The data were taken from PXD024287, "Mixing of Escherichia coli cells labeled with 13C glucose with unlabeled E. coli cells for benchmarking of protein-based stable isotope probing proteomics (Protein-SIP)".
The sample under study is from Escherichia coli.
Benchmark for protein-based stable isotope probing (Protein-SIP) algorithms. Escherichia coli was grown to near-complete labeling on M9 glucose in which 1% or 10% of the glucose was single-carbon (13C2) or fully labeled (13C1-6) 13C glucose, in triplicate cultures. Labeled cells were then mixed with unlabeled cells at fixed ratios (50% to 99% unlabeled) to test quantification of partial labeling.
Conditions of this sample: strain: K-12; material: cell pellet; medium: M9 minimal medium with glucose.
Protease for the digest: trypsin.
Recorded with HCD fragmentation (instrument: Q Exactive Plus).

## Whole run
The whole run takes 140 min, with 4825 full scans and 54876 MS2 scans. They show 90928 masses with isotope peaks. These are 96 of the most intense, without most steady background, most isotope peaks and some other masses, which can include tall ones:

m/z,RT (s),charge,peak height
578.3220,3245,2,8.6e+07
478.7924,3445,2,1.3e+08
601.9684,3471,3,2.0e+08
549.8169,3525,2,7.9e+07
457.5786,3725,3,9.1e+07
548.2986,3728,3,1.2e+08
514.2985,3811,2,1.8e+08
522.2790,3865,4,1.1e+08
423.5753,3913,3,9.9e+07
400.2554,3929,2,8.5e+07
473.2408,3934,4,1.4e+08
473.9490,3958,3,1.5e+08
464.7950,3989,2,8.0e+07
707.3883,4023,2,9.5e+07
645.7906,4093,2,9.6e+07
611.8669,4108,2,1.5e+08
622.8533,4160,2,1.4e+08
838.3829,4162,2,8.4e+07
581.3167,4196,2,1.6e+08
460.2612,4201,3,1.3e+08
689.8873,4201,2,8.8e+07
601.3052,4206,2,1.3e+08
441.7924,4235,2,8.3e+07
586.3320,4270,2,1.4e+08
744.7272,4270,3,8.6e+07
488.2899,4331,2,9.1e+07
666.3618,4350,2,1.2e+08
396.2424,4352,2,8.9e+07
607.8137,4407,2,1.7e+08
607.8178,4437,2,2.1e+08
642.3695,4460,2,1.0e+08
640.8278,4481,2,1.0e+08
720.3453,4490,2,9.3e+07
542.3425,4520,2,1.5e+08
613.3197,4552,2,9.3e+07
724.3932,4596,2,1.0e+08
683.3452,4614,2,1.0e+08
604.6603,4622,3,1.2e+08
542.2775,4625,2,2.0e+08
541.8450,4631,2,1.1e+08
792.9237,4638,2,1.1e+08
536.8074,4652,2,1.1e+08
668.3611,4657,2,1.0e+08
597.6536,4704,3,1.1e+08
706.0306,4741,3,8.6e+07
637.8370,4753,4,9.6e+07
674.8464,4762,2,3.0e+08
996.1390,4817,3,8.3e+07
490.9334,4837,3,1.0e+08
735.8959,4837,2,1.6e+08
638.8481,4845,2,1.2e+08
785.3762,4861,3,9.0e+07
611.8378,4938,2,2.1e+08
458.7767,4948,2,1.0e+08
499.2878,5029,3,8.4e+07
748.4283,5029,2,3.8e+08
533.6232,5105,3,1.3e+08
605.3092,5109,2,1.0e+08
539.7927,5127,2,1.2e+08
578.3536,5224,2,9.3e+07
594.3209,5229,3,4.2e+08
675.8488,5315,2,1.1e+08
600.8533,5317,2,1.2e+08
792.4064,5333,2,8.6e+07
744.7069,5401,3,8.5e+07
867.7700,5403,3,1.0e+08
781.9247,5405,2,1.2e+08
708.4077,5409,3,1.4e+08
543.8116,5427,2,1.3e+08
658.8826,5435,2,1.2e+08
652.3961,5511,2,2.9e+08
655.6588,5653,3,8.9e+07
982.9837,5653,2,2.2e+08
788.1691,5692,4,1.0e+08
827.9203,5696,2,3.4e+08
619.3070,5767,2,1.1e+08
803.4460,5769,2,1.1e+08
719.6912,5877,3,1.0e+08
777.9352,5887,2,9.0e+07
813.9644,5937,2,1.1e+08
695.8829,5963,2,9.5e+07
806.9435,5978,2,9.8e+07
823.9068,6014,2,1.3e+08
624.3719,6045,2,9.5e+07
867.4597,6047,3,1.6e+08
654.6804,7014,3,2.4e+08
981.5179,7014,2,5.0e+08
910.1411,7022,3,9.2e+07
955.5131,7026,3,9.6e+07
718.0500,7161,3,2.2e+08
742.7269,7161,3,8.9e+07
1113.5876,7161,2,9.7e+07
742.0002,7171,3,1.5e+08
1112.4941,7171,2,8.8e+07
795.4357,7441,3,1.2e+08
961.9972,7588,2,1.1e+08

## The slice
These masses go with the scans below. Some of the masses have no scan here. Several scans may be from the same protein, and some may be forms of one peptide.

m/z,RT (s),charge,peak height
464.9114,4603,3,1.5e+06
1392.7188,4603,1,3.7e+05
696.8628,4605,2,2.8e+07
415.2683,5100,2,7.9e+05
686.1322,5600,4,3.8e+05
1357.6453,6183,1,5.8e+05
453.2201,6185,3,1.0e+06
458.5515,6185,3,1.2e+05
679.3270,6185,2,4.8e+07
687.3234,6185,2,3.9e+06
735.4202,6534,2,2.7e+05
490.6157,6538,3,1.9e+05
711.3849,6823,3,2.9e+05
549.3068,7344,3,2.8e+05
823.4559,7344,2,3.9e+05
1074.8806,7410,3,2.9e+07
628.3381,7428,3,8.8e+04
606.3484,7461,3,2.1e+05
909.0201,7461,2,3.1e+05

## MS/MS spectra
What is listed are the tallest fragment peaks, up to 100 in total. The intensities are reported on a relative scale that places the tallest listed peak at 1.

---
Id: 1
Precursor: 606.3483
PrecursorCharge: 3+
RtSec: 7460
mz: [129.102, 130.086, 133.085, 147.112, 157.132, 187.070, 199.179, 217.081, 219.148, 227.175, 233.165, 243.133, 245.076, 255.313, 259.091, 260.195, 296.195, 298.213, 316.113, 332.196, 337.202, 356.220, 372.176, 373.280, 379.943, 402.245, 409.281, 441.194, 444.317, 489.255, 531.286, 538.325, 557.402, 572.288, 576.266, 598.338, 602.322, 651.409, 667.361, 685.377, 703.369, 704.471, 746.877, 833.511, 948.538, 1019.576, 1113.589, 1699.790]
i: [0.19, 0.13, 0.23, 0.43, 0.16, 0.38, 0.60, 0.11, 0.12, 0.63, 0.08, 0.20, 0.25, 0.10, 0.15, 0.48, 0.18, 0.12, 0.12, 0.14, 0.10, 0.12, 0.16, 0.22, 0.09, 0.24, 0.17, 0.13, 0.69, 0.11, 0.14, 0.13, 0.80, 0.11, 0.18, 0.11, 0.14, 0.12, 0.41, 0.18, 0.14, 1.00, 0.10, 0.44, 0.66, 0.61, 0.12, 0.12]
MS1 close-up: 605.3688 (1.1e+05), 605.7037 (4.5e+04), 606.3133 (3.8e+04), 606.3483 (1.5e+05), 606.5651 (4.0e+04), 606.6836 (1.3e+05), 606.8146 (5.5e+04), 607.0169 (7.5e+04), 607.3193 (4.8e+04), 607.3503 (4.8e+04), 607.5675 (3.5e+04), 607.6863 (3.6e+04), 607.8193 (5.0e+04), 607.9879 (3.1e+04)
Top candidate: LLLEESIADEFLALLK (confidence 0.99)
From: NADP/NAD-dependent aldehyde dehydrogenase PuuC (puuC, P23883)
Explained peaks:
129.10	y1-H2O
130.09	y1-NH3
147.11	y1
187.07	internal-AD
199.18	a2
217.08	internal-ES
227.18	b2
243.13	internal-LE
245.08	internal-DE
259.09	internal-EE
260.20	y2
298.21	internal-LAL
316.11	internal-ADE
332.20	internal-FLA
356.22	internal-LLE
372.18	internal-LEE
373.28	y3
444.32	y4
557.40	y5
598.34	b5
667.36	b6-H2O
685.38	b6
704.47	y6
833.51	y7
948.54	y8
1019.58	y9

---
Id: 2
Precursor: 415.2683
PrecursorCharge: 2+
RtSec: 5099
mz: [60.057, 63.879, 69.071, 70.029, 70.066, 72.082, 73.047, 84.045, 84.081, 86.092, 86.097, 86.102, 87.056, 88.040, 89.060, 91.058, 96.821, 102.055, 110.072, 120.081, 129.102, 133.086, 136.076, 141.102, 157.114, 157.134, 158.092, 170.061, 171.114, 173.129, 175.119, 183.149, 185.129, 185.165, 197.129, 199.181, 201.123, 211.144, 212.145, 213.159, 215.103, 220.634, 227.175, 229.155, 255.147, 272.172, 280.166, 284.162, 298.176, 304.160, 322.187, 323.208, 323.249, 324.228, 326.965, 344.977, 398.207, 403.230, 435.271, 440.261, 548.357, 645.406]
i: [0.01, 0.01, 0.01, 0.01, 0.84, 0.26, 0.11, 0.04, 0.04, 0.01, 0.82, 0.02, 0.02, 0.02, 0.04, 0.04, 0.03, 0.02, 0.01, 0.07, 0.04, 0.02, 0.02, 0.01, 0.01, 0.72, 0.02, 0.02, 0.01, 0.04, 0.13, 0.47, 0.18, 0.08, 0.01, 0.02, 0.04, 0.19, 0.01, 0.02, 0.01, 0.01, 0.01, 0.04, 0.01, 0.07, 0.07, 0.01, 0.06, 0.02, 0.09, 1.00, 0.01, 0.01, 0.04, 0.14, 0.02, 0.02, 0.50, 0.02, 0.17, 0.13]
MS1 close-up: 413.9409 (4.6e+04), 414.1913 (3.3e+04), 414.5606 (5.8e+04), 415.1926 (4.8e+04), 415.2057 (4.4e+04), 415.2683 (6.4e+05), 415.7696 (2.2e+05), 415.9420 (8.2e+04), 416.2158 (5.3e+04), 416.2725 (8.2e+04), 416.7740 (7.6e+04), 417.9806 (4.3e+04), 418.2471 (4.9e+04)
Top candidate: ALPLLFR (confidence 0.99)
From: Motility protein A (motA, P09348)
Explained peaks:
70.07	imm P
86.10	imm L/I
120.08	imm F
157.13	a2
158.09	y1-NH3
175.12	y1
183.15	internal-LP-CO
185.13	b2
199.18	internal-LL-CO
211.14	internal-LP
212.15	internal-LP M+1
227.18	internal-LL
322.19	y2
323.21	y5++
324.23	internal-LPL
435.27	y3
548.36	y4
645.41	y5

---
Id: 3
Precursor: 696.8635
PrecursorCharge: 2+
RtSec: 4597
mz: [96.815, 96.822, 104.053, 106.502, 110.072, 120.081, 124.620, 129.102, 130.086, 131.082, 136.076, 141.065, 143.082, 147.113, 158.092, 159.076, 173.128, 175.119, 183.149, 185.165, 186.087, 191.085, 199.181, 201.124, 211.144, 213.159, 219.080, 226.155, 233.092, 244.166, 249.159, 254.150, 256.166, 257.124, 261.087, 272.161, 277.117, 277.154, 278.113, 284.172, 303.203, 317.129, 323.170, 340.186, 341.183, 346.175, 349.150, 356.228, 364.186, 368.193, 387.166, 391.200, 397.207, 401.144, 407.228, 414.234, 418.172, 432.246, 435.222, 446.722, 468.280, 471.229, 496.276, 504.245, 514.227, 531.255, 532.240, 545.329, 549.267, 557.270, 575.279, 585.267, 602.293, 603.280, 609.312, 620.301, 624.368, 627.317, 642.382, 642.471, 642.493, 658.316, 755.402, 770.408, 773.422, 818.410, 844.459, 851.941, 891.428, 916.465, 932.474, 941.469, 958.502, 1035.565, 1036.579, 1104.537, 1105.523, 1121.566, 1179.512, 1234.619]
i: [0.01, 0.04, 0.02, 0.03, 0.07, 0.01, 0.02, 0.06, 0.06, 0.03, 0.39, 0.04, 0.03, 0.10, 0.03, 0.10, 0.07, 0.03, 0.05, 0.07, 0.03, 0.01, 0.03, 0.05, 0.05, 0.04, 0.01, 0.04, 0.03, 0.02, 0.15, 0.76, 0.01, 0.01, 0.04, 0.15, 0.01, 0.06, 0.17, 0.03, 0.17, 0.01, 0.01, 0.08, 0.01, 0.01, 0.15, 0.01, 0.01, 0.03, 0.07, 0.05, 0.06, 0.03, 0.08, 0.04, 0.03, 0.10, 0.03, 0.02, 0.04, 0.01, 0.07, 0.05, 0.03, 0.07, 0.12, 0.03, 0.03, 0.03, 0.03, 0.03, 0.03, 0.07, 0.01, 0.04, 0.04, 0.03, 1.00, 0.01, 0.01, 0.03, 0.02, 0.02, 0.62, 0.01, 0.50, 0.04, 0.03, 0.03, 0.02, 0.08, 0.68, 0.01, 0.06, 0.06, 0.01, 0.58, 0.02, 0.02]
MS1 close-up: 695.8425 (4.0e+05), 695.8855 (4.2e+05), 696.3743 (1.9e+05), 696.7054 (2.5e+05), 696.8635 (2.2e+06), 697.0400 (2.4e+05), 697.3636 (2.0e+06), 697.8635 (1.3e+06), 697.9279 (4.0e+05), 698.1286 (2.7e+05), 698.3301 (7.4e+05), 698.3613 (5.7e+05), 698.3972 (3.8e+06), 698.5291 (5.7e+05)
Top candidate: ASIYNAMPLEGVK (confidence 0.99)
From: Phosphoserine aminotransferase (serC, P23721)
Explained peaks:
104.05	imm M
129.10	y1-H2O
130.09	y1-NH3
131.08	a2
136.08	imm Y
141.07	b2-H2O
147.11	y1
158.09	internal-NA-CO
159.08	b2
173.13	internal-SI-CO
183.15	internal-PL-CO
186.09	internal-NA
201.12	internal-SI
211.14	internal-PL
244.17	a3
249.16	internal-IY-CO
254.15	b3-H2O
272.16	b3
277.15	internal-IY
278.11	internal-YN
303.20	y3
317.13	internal-NAM
340.19	internal-PLE
346.18	internal-SIY-H2O
349.15	internal-YNA
364.19	internal-SIY
391.20	internal-IYN
397.21	internal-PLEG
407.23	a4
414.23	y4-H2O
432.25	y4
435.22	b4
471.23	internal-MPLE
496.28	internal-PLEGV
531.26	b5-H2O
532.24	b5-NH3
545.33	y5
549.27	b5
602.29	b6-H2O
603.28	b6-NH3
609.31	y11-NH3++
620.30	b6
624.37	y6-H2O
642.38	y6
773.42	y7
844.46	y8
941.47	y9-NH3
958.50	y9
1104.54	y10-NH3
1121.57	y10

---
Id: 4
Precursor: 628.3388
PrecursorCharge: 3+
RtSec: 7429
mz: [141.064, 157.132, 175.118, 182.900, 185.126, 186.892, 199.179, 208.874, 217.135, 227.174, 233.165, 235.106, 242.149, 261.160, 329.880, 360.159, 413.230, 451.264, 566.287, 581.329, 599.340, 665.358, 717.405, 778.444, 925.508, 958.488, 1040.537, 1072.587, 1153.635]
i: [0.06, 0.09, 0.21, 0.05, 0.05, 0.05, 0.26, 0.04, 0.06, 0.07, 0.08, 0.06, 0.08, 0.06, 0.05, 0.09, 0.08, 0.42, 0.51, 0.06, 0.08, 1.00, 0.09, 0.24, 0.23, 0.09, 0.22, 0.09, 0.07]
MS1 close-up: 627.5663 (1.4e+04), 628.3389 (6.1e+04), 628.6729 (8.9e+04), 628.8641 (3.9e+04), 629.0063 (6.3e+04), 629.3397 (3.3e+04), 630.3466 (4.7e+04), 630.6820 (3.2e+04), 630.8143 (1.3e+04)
Top candidate: ILADSVMLDFIVDYLR (confidence 0.50); alternatively IIADSVMLDFIVDYLR (confidence 0.50)
From: Motility protein A (motA, P09348)
Explained peaks (best match):
157.13	internal-LA-CO
175.12	y1
185.13	internal-LA
199.18	a2
227.17	b2
233.17	internal-FI-CO
261.16	internal-FI
360.16	internal-MLD
451.26	y3
566.29	y4
581.33	b6-H2O
599.34	b6
665.36	y5
778.44	y6
925.51	y7
958.49	b9
1040.54	y8

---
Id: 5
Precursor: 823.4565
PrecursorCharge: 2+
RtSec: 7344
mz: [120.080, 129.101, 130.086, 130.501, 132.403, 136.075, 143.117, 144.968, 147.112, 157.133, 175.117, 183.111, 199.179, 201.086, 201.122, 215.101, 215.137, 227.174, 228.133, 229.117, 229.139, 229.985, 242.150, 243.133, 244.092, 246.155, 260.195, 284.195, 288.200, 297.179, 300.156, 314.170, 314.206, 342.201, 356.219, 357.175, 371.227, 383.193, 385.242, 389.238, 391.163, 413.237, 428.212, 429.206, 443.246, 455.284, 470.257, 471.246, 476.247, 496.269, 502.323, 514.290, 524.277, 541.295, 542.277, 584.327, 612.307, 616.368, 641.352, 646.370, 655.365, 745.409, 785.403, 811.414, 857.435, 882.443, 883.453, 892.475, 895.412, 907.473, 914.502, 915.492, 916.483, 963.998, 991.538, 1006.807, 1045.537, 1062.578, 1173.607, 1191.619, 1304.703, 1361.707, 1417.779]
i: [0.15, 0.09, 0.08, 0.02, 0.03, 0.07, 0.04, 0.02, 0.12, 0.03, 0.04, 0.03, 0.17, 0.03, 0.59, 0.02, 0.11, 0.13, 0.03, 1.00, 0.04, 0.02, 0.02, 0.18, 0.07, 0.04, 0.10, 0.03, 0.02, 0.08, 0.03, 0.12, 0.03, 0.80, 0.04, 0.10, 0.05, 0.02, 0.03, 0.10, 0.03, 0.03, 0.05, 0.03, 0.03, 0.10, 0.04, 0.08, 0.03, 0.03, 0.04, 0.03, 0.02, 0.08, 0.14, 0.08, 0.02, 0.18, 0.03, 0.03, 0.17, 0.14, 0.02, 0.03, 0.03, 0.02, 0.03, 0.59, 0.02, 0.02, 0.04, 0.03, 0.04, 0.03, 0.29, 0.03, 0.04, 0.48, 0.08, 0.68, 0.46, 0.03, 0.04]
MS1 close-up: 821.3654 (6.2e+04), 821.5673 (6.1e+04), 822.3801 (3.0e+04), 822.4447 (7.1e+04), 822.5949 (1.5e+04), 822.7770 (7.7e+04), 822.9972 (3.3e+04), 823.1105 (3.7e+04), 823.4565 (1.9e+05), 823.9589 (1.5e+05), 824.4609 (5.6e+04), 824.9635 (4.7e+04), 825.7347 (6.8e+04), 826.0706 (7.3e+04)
Top candidate: DLIIEAVFENLELK (confidence 0.99)
From: Fatty acid oxidation complex subunit alpha (fadJ, Q8XCP2)
Explained peaks:
120.08	imm F
129.10	y1-H2O
130.09	y1-NH3
147.11	y1
199.18	internal-LI-CO
201.09	internal-EA
201.12	a2
215.14	internal-IE-CO
227.17	internal-LI
228.13	internal-NL
229.12	b2
243.13	internal-IE
244.09	internal-EN
260.20	y2
300.16	internal-EAV
314.17	internal-IEA
314.21	a3
342.20	b3
356.22	internal-IIE
357.18	internal-ENL
371.23	y3-H2O
389.24	y3
413.24	internal-IEAV
455.28	b4
470.26	internal-NLEL
496.27	y8++
502.32	y4
584.33	b5
616.37	y5
655.37	b6
745.41	y6
892.48	y7
991.54	y8
1062.58	y9
1173.61	y10-H2O
1191.62	y10
1304.70	y11
1417.78	y12

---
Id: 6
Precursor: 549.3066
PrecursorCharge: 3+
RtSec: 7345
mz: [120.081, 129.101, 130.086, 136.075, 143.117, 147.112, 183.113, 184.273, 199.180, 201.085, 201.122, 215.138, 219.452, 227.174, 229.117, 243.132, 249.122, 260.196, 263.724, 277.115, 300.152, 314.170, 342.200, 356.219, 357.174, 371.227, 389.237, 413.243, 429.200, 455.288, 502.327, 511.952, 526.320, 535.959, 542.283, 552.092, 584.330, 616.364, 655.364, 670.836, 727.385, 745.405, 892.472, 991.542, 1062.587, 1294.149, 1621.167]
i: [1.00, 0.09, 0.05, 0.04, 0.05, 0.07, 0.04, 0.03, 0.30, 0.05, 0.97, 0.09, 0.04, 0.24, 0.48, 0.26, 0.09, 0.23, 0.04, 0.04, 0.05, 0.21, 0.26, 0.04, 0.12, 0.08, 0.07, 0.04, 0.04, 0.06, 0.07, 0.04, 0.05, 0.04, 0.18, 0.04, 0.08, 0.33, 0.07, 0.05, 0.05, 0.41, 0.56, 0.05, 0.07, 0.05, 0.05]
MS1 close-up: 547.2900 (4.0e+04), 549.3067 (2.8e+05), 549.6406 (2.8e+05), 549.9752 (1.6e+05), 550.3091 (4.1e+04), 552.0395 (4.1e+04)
Same neutral mass as scan 5, at another charge and at about the same time. Recurring here: scan 5's y2, y3, y4, y5, y6, y7, y8 and y9.
Top candidate: DLIIEAVFENLELK (confidence 0.99)
From: Fatty acid oxidation complex subunit alpha (fadJ, Q8XCP2)
Explained peaks:
120.08	imm F
129.10	y1-H2O
130.09	y1-NH3
147.11	y1
199.18	internal-LI-CO
201.09	internal-EA
201.12	a2
215.14	internal-IE-CO
227.17	internal-LI
229.12	b2
243.13	internal-IE
249.12	internal-FE-CO
260.20	y2
277.12	internal-FE
300.15	internal-EAV
314.17	internal-IEA
342.20	b3
356.22	internal-IIE
357.17	internal-ENL
371.23	y3-H2O
389.24	y3
455.29	b4
502.33	y4
584.33	b5
616.36	y5
655.36	b6
745.41	y6
892.47	y7
991.54	y8
1062.59	y9

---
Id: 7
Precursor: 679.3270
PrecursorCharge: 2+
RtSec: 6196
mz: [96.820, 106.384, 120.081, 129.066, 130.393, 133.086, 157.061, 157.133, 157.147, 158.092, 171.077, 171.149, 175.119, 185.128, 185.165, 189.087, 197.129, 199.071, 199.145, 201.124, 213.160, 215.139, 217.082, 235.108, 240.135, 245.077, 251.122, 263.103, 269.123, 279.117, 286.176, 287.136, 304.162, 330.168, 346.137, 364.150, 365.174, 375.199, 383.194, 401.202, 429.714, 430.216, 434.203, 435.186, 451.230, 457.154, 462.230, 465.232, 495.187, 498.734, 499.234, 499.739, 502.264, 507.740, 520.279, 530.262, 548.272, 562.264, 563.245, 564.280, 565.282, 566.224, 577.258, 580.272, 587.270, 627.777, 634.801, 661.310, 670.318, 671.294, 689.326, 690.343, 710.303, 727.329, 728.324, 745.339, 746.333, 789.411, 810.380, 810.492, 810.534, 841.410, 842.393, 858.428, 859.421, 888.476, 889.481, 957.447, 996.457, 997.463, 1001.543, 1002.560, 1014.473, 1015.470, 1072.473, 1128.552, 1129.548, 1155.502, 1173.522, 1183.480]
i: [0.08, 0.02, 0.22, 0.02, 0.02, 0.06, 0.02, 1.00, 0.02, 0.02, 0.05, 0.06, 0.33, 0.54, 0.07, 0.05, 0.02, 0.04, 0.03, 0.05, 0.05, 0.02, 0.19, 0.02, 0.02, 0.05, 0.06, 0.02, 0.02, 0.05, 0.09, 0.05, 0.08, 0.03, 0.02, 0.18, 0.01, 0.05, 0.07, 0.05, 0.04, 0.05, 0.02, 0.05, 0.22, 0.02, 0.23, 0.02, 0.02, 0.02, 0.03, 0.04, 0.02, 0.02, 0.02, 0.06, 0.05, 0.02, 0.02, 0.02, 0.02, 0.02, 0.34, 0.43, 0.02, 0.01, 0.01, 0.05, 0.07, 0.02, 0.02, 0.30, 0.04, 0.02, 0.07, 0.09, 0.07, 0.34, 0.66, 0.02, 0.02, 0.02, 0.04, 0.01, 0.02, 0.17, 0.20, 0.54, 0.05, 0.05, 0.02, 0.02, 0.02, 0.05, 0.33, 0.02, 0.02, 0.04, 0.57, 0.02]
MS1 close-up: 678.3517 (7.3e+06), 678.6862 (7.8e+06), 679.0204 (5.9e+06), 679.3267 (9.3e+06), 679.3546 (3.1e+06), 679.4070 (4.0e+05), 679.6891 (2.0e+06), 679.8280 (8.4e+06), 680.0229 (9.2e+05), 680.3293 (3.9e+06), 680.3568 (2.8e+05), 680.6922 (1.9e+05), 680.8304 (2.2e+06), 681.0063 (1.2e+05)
Top candidate: ALTDFMVEFER (confidence 0.99)
From: Phosphoserine aminotransferase (serC, P23721)
Explained peaks:
120.08	imm F
157.13	a2
158.09	y1-NH3
175.12	y1
185.13	b2
189.09	internal-TD-CO
197.13	internal-LT-H2O
199.07	internal-TD-H2O
215.14	internal-LT
217.08	internal-TD
235.11	internal-DF-CO
251.12	internal-FM-CO
263.10	internal-DF
279.12	internal-FM
286.18	b3
287.14	y2-NH3
304.16	y2
330.17	internal-LTD
346.14	internal-TDF-H2O
364.15	internal-TDF
383.19	b4-H2O
401.20	b4
434.20	y3-NH3
451.23	y3
495.19	internal-TDFM
520.28	a5
530.26	b5-H2O
548.27	b5
562.26	y4-H2O
563.25	y4-NH3
580.27	y4
587.27	y9++
634.80	y10-H2O++
670.32	prec-H2O++
810.38	y6
957.45	y7
1072.47	y8
1155.50	y9-H2O
1173.52	y9
Probable second peptide in the scan: QTDELTGLSSLVVLDSAER (3+), giving y3 375.20, y4 462.23, y5 577.26, y6 690.34, b7 745.34, y7 789.41, y8 888.48

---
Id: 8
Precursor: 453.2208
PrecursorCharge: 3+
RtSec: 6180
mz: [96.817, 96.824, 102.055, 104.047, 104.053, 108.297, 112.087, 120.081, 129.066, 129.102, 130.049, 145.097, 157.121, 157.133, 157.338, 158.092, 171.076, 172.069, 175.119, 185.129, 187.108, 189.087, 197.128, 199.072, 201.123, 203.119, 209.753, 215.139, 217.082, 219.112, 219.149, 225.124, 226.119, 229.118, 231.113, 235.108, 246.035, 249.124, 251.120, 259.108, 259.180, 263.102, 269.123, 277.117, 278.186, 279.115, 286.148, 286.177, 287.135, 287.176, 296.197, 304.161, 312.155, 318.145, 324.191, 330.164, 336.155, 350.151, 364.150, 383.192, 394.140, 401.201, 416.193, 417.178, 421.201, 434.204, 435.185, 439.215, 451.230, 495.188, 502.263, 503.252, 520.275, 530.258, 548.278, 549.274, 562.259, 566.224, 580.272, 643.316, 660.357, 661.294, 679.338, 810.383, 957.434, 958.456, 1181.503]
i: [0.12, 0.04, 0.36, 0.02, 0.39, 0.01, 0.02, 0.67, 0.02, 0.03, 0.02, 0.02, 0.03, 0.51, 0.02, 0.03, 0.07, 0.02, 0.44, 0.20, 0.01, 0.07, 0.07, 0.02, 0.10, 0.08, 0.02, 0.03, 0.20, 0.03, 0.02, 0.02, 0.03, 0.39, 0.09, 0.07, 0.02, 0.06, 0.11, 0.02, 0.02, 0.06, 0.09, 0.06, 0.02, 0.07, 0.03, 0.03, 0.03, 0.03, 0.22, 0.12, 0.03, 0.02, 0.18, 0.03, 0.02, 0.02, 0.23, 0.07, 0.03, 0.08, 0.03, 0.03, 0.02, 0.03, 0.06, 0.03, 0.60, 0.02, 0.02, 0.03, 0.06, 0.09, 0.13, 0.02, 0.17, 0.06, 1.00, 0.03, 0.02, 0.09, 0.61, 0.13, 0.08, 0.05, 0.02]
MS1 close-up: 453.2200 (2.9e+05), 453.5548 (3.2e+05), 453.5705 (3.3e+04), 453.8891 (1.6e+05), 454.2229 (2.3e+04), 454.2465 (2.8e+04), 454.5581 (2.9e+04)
Same neutral mass as scan 7, in a different charge state and at about the same time. Recurring here: that scan's b4, b5, y1, y2, y3, y4, y6 and y7.
Top candidate: ALTDFMVEFER (confidence 0.99)
From: Phosphoserine aminotransferase (serC, P23721)
Explained peaks:
102.06	imm E
104.05	imm M
112.09	imm R-NH3
120.08	imm F
157.13	a2
158.09	y1-NH3
175.12	y1
185.13	b2
189.09	internal-TD-CO
197.13	internal-LT-H2O
199.07	internal-TD-H2O
201.12	internal-VE-CO
215.14	internal-LT
217.08	internal-TD
226.12	y3++
229.12	internal-VE
235.11	internal-DF-CO
249.12	internal-EF-CO
251.12	internal-FM-CO
259.11	internal-EF-H2O
263.10	internal-DF
277.12	internal-EF
279.12	internal-FM
286.15	y2-H2O
286.18	b3
287.14	y2-NH3
304.16	y2
312.16	internal-LTD-H2O
330.16	internal-LTD
364.15	internal-TDF
383.19	b4-H2O
394.14	internal-DFM
401.20	b4
434.20	y3-NH3
451.23	y3
495.19	internal-TDFM
520.28	a5
530.26	b5-H2O
548.28	b5
562.26	y4-H2O
580.27	y4
661.29	b6-H2O
679.34	y5
810.38	y6
957.43	y7

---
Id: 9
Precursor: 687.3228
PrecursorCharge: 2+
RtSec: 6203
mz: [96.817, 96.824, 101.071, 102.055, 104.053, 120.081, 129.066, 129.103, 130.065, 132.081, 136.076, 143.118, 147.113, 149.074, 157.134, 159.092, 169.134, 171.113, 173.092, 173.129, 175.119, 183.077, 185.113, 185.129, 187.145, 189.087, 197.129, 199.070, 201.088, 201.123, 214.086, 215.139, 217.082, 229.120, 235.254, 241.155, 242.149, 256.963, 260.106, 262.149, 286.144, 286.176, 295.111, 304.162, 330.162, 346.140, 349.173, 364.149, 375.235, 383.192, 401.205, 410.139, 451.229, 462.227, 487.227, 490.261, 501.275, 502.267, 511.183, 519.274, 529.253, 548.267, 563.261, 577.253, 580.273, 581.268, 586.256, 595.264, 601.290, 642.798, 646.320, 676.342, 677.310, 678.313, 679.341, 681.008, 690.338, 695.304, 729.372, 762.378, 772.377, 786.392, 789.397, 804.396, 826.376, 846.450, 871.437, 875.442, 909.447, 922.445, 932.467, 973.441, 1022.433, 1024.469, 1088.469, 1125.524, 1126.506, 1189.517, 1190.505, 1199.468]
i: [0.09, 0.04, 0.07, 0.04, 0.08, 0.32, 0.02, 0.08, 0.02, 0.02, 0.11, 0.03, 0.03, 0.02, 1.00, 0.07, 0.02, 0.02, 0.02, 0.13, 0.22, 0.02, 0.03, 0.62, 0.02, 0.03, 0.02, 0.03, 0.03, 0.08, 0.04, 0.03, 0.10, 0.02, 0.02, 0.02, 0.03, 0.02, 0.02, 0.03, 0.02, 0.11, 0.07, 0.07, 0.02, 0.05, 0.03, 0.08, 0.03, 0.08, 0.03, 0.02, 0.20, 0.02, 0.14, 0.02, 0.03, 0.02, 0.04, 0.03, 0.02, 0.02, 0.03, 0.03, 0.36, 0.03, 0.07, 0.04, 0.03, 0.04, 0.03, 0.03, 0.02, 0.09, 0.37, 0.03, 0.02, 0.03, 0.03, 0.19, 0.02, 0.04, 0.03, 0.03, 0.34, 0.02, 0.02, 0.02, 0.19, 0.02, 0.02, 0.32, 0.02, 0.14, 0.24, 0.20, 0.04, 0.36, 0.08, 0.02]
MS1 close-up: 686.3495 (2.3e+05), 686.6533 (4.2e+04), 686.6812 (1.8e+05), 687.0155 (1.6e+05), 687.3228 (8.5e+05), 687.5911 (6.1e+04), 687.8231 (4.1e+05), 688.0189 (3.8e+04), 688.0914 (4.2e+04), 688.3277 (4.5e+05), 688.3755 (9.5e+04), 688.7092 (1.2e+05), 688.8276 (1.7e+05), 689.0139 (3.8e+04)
Relative to scan 8, this peptide measures about 15.99 Da heavier. Shared peaks include that scan's b3, b4, b5, y1, y2, y3, y4 and y5. Moved by the same mass: that scan's y6 to 826.38, y7 to 973.44.
Top candidate: ALTDFM(ox)VEFER (confidence 0.99)
From: Phosphoserine aminotransferase (serC, P23721)
Explained peaks:
102.06	imm E
104.05	imm M
120.08	imm F
157.13	a2
175.12	y1
185.13	b2
187.15	internal-LT-CO
189.09	internal-TD-CO
197.13	internal-LT-H2O
199.07	internal-TD-H2O
201.12	internal-VE-CO
215.14	internal-LT
217.08	internal-TD
229.12	internal-VE
286.18	b3
295.11	internal-FM(ox)
304.16	y2
346.14	internal-TDF-H2O
364.15	internal-TDF
383.19	b4-H2O
401.21	b4
410.14	internal-DFM(ox)
451.23	y3
487.23	y7++
511.18	internal-TDFM(ox)
548.27	b5
563.26	y9-CH4SO++
580.27	y4
586.26	y9-H2O++
595.26	y9++
642.80	y10-H2O++
678.31	prec-H2O++
679.34	y5
695.30	b6
762.38	y6-CH4SO
826.38	y6
909.45	y7-CH4SO
973.44	y7
1024.47	y8-CH4SO
1088.47	y8
1125.52	y9-CH4SO
1189.52	y9

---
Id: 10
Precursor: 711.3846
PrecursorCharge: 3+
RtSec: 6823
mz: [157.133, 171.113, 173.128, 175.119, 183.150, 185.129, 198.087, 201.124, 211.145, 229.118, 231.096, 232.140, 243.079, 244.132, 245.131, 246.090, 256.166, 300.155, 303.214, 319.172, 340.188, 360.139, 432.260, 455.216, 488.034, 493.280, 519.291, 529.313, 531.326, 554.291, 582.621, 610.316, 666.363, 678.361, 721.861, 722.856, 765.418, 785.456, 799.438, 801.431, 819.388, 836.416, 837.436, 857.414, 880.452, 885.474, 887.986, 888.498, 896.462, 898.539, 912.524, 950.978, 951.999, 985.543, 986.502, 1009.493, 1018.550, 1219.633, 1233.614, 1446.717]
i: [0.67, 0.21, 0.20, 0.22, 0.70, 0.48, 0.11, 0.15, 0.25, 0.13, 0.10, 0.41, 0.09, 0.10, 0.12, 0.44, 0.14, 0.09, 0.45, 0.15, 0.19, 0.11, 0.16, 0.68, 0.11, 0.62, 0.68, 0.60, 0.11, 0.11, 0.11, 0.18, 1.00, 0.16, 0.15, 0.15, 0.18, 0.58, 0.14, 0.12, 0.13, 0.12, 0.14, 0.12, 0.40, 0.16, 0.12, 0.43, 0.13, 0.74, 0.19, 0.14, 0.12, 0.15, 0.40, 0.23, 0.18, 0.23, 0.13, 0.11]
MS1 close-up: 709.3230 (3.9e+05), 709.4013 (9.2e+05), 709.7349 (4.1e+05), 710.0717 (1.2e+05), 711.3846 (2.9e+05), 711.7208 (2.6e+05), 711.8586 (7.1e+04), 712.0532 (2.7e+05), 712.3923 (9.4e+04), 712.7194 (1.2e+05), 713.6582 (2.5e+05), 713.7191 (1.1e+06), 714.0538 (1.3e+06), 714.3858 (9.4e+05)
Top candidate: VTLLSNLN(deam)GYAPPIAVEFGR (confidence 0.50); alternatively VTLLSN(deam)LNGYAPPIAVEFGR (confidence 0.15)
From: Motility protein A (motA, P09348), if the peptide is right
Explained peaks (best match):
173.13	a2
175.12	y1
201.12	b2
232.14	y2
493.28	y9++
610.32	y11++
678.36	y6
888.50	y8
896.46	b9-NH3
985.54	y9
1219.63	y11

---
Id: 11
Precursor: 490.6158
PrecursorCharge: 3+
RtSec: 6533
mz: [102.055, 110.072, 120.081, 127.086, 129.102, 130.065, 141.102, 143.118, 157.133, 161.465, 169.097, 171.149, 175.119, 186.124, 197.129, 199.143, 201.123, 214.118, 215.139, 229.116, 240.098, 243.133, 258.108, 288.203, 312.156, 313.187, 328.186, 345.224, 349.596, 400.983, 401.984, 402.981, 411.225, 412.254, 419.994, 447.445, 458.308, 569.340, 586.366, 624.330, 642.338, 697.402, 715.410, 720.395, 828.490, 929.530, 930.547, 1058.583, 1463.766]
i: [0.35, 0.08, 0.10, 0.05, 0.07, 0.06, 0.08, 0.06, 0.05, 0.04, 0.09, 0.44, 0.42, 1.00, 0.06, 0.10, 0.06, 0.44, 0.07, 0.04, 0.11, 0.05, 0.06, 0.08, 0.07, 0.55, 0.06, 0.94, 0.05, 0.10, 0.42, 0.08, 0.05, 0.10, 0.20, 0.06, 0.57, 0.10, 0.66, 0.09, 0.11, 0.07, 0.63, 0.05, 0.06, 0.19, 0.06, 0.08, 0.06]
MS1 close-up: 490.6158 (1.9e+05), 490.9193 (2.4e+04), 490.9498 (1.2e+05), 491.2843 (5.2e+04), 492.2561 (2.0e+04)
Top candidate: NVVVETLEQLGIR (confidence 0.99)
From: Thymidylate kinase (tmk, Q8X8H6)
Explained peaks:
102.06	imm E
171.15	internal-VV-CO
175.12	y1
186.12	a2
197.13	internal-TL-H2O
199.14	internal-VV
201.12	internal-VE-CO
214.12	b2
215.14	internal-TL
229.12	internal-VE
240.10	internal-EQ-H2O
243.13	internal-LE
258.11	internal-EQ
288.20	y2
313.19	b3
328.19	internal-VVE
345.22	y3
412.25	b4
458.31	y4
569.34	y5-NH3
586.37	y5
624.33	b6-H2O
697.40	y6-H2O
715.41	y6
828.49	y7
1058.58	y9

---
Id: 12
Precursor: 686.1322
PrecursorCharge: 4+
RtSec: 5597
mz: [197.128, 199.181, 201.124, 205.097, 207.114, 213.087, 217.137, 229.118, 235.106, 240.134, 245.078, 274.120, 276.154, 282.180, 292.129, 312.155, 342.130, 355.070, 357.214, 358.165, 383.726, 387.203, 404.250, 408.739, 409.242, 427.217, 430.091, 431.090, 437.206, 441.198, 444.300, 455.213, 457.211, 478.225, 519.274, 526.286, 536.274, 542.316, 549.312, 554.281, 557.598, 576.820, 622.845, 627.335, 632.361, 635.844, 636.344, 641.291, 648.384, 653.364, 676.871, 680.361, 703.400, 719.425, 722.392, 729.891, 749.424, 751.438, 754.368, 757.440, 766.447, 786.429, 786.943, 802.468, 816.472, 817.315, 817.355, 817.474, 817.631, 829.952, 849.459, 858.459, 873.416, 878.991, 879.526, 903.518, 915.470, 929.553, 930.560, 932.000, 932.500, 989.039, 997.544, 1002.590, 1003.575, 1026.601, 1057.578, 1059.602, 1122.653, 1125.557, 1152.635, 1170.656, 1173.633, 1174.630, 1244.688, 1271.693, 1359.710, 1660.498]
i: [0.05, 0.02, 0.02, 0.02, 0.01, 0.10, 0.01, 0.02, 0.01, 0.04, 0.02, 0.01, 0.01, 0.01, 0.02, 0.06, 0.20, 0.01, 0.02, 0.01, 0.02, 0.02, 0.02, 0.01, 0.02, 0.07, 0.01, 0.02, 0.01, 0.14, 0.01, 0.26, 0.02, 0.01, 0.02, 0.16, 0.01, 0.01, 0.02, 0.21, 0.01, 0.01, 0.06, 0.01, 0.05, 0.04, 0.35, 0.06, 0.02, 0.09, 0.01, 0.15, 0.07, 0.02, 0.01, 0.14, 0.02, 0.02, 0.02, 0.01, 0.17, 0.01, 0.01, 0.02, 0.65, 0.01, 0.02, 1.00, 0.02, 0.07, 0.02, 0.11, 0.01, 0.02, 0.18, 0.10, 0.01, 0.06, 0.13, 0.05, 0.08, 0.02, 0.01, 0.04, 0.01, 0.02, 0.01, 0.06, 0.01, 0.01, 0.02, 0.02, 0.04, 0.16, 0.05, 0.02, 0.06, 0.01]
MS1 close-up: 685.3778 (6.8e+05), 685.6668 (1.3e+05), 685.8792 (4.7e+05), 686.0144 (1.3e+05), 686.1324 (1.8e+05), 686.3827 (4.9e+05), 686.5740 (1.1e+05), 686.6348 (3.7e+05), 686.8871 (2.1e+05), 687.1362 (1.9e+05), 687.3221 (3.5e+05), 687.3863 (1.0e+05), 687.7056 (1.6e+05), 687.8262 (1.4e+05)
Top candidate: KPLANELLFGSLVDGGQVTVALDKEK (confidence 0.99)
From: ATP-dependent Clp protease ATP-binding subunit ClpA (clpA, P0ABI1)
Explained peaks:
197.13	b4-NH3++
274.12	internal-FGS-H2O
276.15	y2
282.18	internal-PLA
292.13	internal-FGS
357.21	internal-LDK
383.73	b7++
404.25	y3
519.27	y4
542.32	b10++
576.82	b11-H2O++
622.85	y12++
632.36	y5
636.34	b6-NH3
653.36	b6
680.36	y13++
703.40	y6
729.89	y14++
749.42	b14++
766.45	b7
786.43	y15++
802.47	y7
829.95	y16++
849.46	y17-H2O++
858.46	y17++
879.53	b8
903.52	y8
932.00	y18++
932.50	y18++ M+1
1002.59	y9
1026.60	b9
1152.64	b11-H2O
1170.66	b11
1244.69	y12
1359.71	y13
Probable second peptide in the scan: VPDELPAVNFLR (2+), giving b3 312.16, b4 441.20, y4 549.31, b5 554.28, y5 648.38, y6 719.43, y7 816.47, y8 929.55, y10 1173.63

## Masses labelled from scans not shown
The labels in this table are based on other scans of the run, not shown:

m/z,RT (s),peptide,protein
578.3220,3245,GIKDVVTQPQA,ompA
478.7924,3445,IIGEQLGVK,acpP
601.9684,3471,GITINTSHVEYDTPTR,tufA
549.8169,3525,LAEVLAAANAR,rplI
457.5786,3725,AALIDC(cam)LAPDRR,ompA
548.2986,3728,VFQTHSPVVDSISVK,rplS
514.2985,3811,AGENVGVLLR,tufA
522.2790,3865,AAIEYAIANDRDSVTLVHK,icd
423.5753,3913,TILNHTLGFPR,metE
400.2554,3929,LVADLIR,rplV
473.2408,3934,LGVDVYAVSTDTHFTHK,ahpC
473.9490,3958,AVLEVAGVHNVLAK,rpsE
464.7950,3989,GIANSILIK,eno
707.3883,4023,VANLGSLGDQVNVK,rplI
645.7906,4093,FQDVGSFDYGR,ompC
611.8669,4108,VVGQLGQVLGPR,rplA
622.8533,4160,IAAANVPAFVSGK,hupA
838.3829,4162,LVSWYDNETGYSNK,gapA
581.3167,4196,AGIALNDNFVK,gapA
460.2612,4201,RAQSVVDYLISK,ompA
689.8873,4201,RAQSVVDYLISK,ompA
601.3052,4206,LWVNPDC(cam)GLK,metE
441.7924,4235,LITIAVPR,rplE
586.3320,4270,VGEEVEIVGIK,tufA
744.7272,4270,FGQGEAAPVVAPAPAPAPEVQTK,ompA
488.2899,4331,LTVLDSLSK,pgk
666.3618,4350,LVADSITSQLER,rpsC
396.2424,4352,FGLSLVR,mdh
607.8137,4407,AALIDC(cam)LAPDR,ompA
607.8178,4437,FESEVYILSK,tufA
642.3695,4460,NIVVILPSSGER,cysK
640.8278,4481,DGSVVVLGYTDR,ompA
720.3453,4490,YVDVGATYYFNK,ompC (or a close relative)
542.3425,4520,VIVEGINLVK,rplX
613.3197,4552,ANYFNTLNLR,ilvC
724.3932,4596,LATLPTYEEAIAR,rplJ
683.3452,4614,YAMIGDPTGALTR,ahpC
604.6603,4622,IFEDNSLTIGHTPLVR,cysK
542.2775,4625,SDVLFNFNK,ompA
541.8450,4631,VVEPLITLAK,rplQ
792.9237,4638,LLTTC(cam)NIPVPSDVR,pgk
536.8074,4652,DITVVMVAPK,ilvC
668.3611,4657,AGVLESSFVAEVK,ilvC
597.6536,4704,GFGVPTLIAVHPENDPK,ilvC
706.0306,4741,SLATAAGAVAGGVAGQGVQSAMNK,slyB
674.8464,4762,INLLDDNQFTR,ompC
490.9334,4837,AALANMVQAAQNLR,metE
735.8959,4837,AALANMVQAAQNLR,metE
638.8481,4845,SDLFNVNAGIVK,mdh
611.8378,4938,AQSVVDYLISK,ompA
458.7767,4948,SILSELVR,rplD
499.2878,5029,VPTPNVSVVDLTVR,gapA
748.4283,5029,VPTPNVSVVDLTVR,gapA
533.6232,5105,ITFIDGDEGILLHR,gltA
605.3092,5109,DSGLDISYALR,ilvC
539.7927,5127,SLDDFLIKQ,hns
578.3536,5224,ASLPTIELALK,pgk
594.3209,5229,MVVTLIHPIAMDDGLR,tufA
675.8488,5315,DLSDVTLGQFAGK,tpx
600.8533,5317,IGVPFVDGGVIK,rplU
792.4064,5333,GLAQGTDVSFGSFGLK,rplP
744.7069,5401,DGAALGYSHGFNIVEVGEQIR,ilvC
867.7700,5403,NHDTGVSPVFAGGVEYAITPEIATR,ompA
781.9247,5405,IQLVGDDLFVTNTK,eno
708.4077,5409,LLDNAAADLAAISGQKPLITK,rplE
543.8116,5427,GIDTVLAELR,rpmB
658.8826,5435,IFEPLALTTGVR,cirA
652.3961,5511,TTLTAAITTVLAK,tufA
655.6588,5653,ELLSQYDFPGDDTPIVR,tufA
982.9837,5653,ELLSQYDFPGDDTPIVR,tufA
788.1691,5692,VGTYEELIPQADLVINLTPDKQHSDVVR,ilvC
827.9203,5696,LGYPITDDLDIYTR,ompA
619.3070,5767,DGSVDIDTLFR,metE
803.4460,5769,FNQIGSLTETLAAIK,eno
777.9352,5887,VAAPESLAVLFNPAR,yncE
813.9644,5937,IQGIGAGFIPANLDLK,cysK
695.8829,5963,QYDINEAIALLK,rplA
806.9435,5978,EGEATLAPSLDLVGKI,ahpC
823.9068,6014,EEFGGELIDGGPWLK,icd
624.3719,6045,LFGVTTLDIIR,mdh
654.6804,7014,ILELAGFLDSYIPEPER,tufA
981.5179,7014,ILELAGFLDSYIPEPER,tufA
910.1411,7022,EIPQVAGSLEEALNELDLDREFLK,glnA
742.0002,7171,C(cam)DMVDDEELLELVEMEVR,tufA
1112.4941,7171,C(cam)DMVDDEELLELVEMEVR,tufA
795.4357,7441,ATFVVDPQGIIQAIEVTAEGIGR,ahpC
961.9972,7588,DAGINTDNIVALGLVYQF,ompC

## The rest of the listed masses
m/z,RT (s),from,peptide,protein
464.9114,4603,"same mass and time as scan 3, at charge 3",ASIYNAMPLEGVK,serC
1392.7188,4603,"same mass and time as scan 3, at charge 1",ASIYNAMPLEGVK,serC
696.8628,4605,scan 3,ASIYNAMPLEGVK,serC
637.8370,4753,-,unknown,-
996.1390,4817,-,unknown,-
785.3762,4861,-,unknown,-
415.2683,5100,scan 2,ALPLLFR,motA
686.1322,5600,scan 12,KPLANELLFGSLVDGGQVTVALDKEK,clpA
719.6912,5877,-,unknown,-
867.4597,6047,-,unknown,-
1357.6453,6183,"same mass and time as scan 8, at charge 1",ALTDFMVEFER,serC
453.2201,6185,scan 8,ALTDFMVEFER,serC
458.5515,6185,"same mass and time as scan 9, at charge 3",ALTDFM(ox)VEFER,serC
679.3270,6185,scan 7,ALTDFMVEFER,serC
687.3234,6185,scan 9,ALTDFM(ox)VEFER,serC
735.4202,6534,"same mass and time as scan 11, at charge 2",NVVVETLEQLGIR,tmk
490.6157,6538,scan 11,NVVVETLEQLGIR,tmk
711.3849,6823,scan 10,VTLLSNLN(deam)GYAPPIAVEFGR (only a guess),"motA, if the peptide is right"
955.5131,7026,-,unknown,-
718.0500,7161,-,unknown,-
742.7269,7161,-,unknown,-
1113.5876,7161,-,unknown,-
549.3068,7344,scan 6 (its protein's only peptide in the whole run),DLIIEAVFENLELK,fadJ (rests on one peptide)
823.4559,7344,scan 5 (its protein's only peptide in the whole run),DLIIEAVFENLELK,fadJ (rests on one peptide)
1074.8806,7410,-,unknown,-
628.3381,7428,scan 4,ILADSVMLDFIVDYLR (I or L uncertain),motA
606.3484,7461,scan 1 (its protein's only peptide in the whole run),LLLEESIADEFLALLK,puuC (rests on one peptide)
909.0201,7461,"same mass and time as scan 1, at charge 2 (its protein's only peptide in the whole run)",LLLEESIADEFLALLK,puuC (rests on one peptide)

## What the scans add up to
- Scans 2 and 4: 2 peptides of Motility protein A (motA, P09348). These scans cover residues 60-66 and 116-131 of its 295 residues. Scan 10 may belong here too.
- Scans 3, 7, 8 and 9: 2 peptides of Phosphoserine aminotransferase (serC, P23721). These scans cover residues 336-359 of its 362 residues.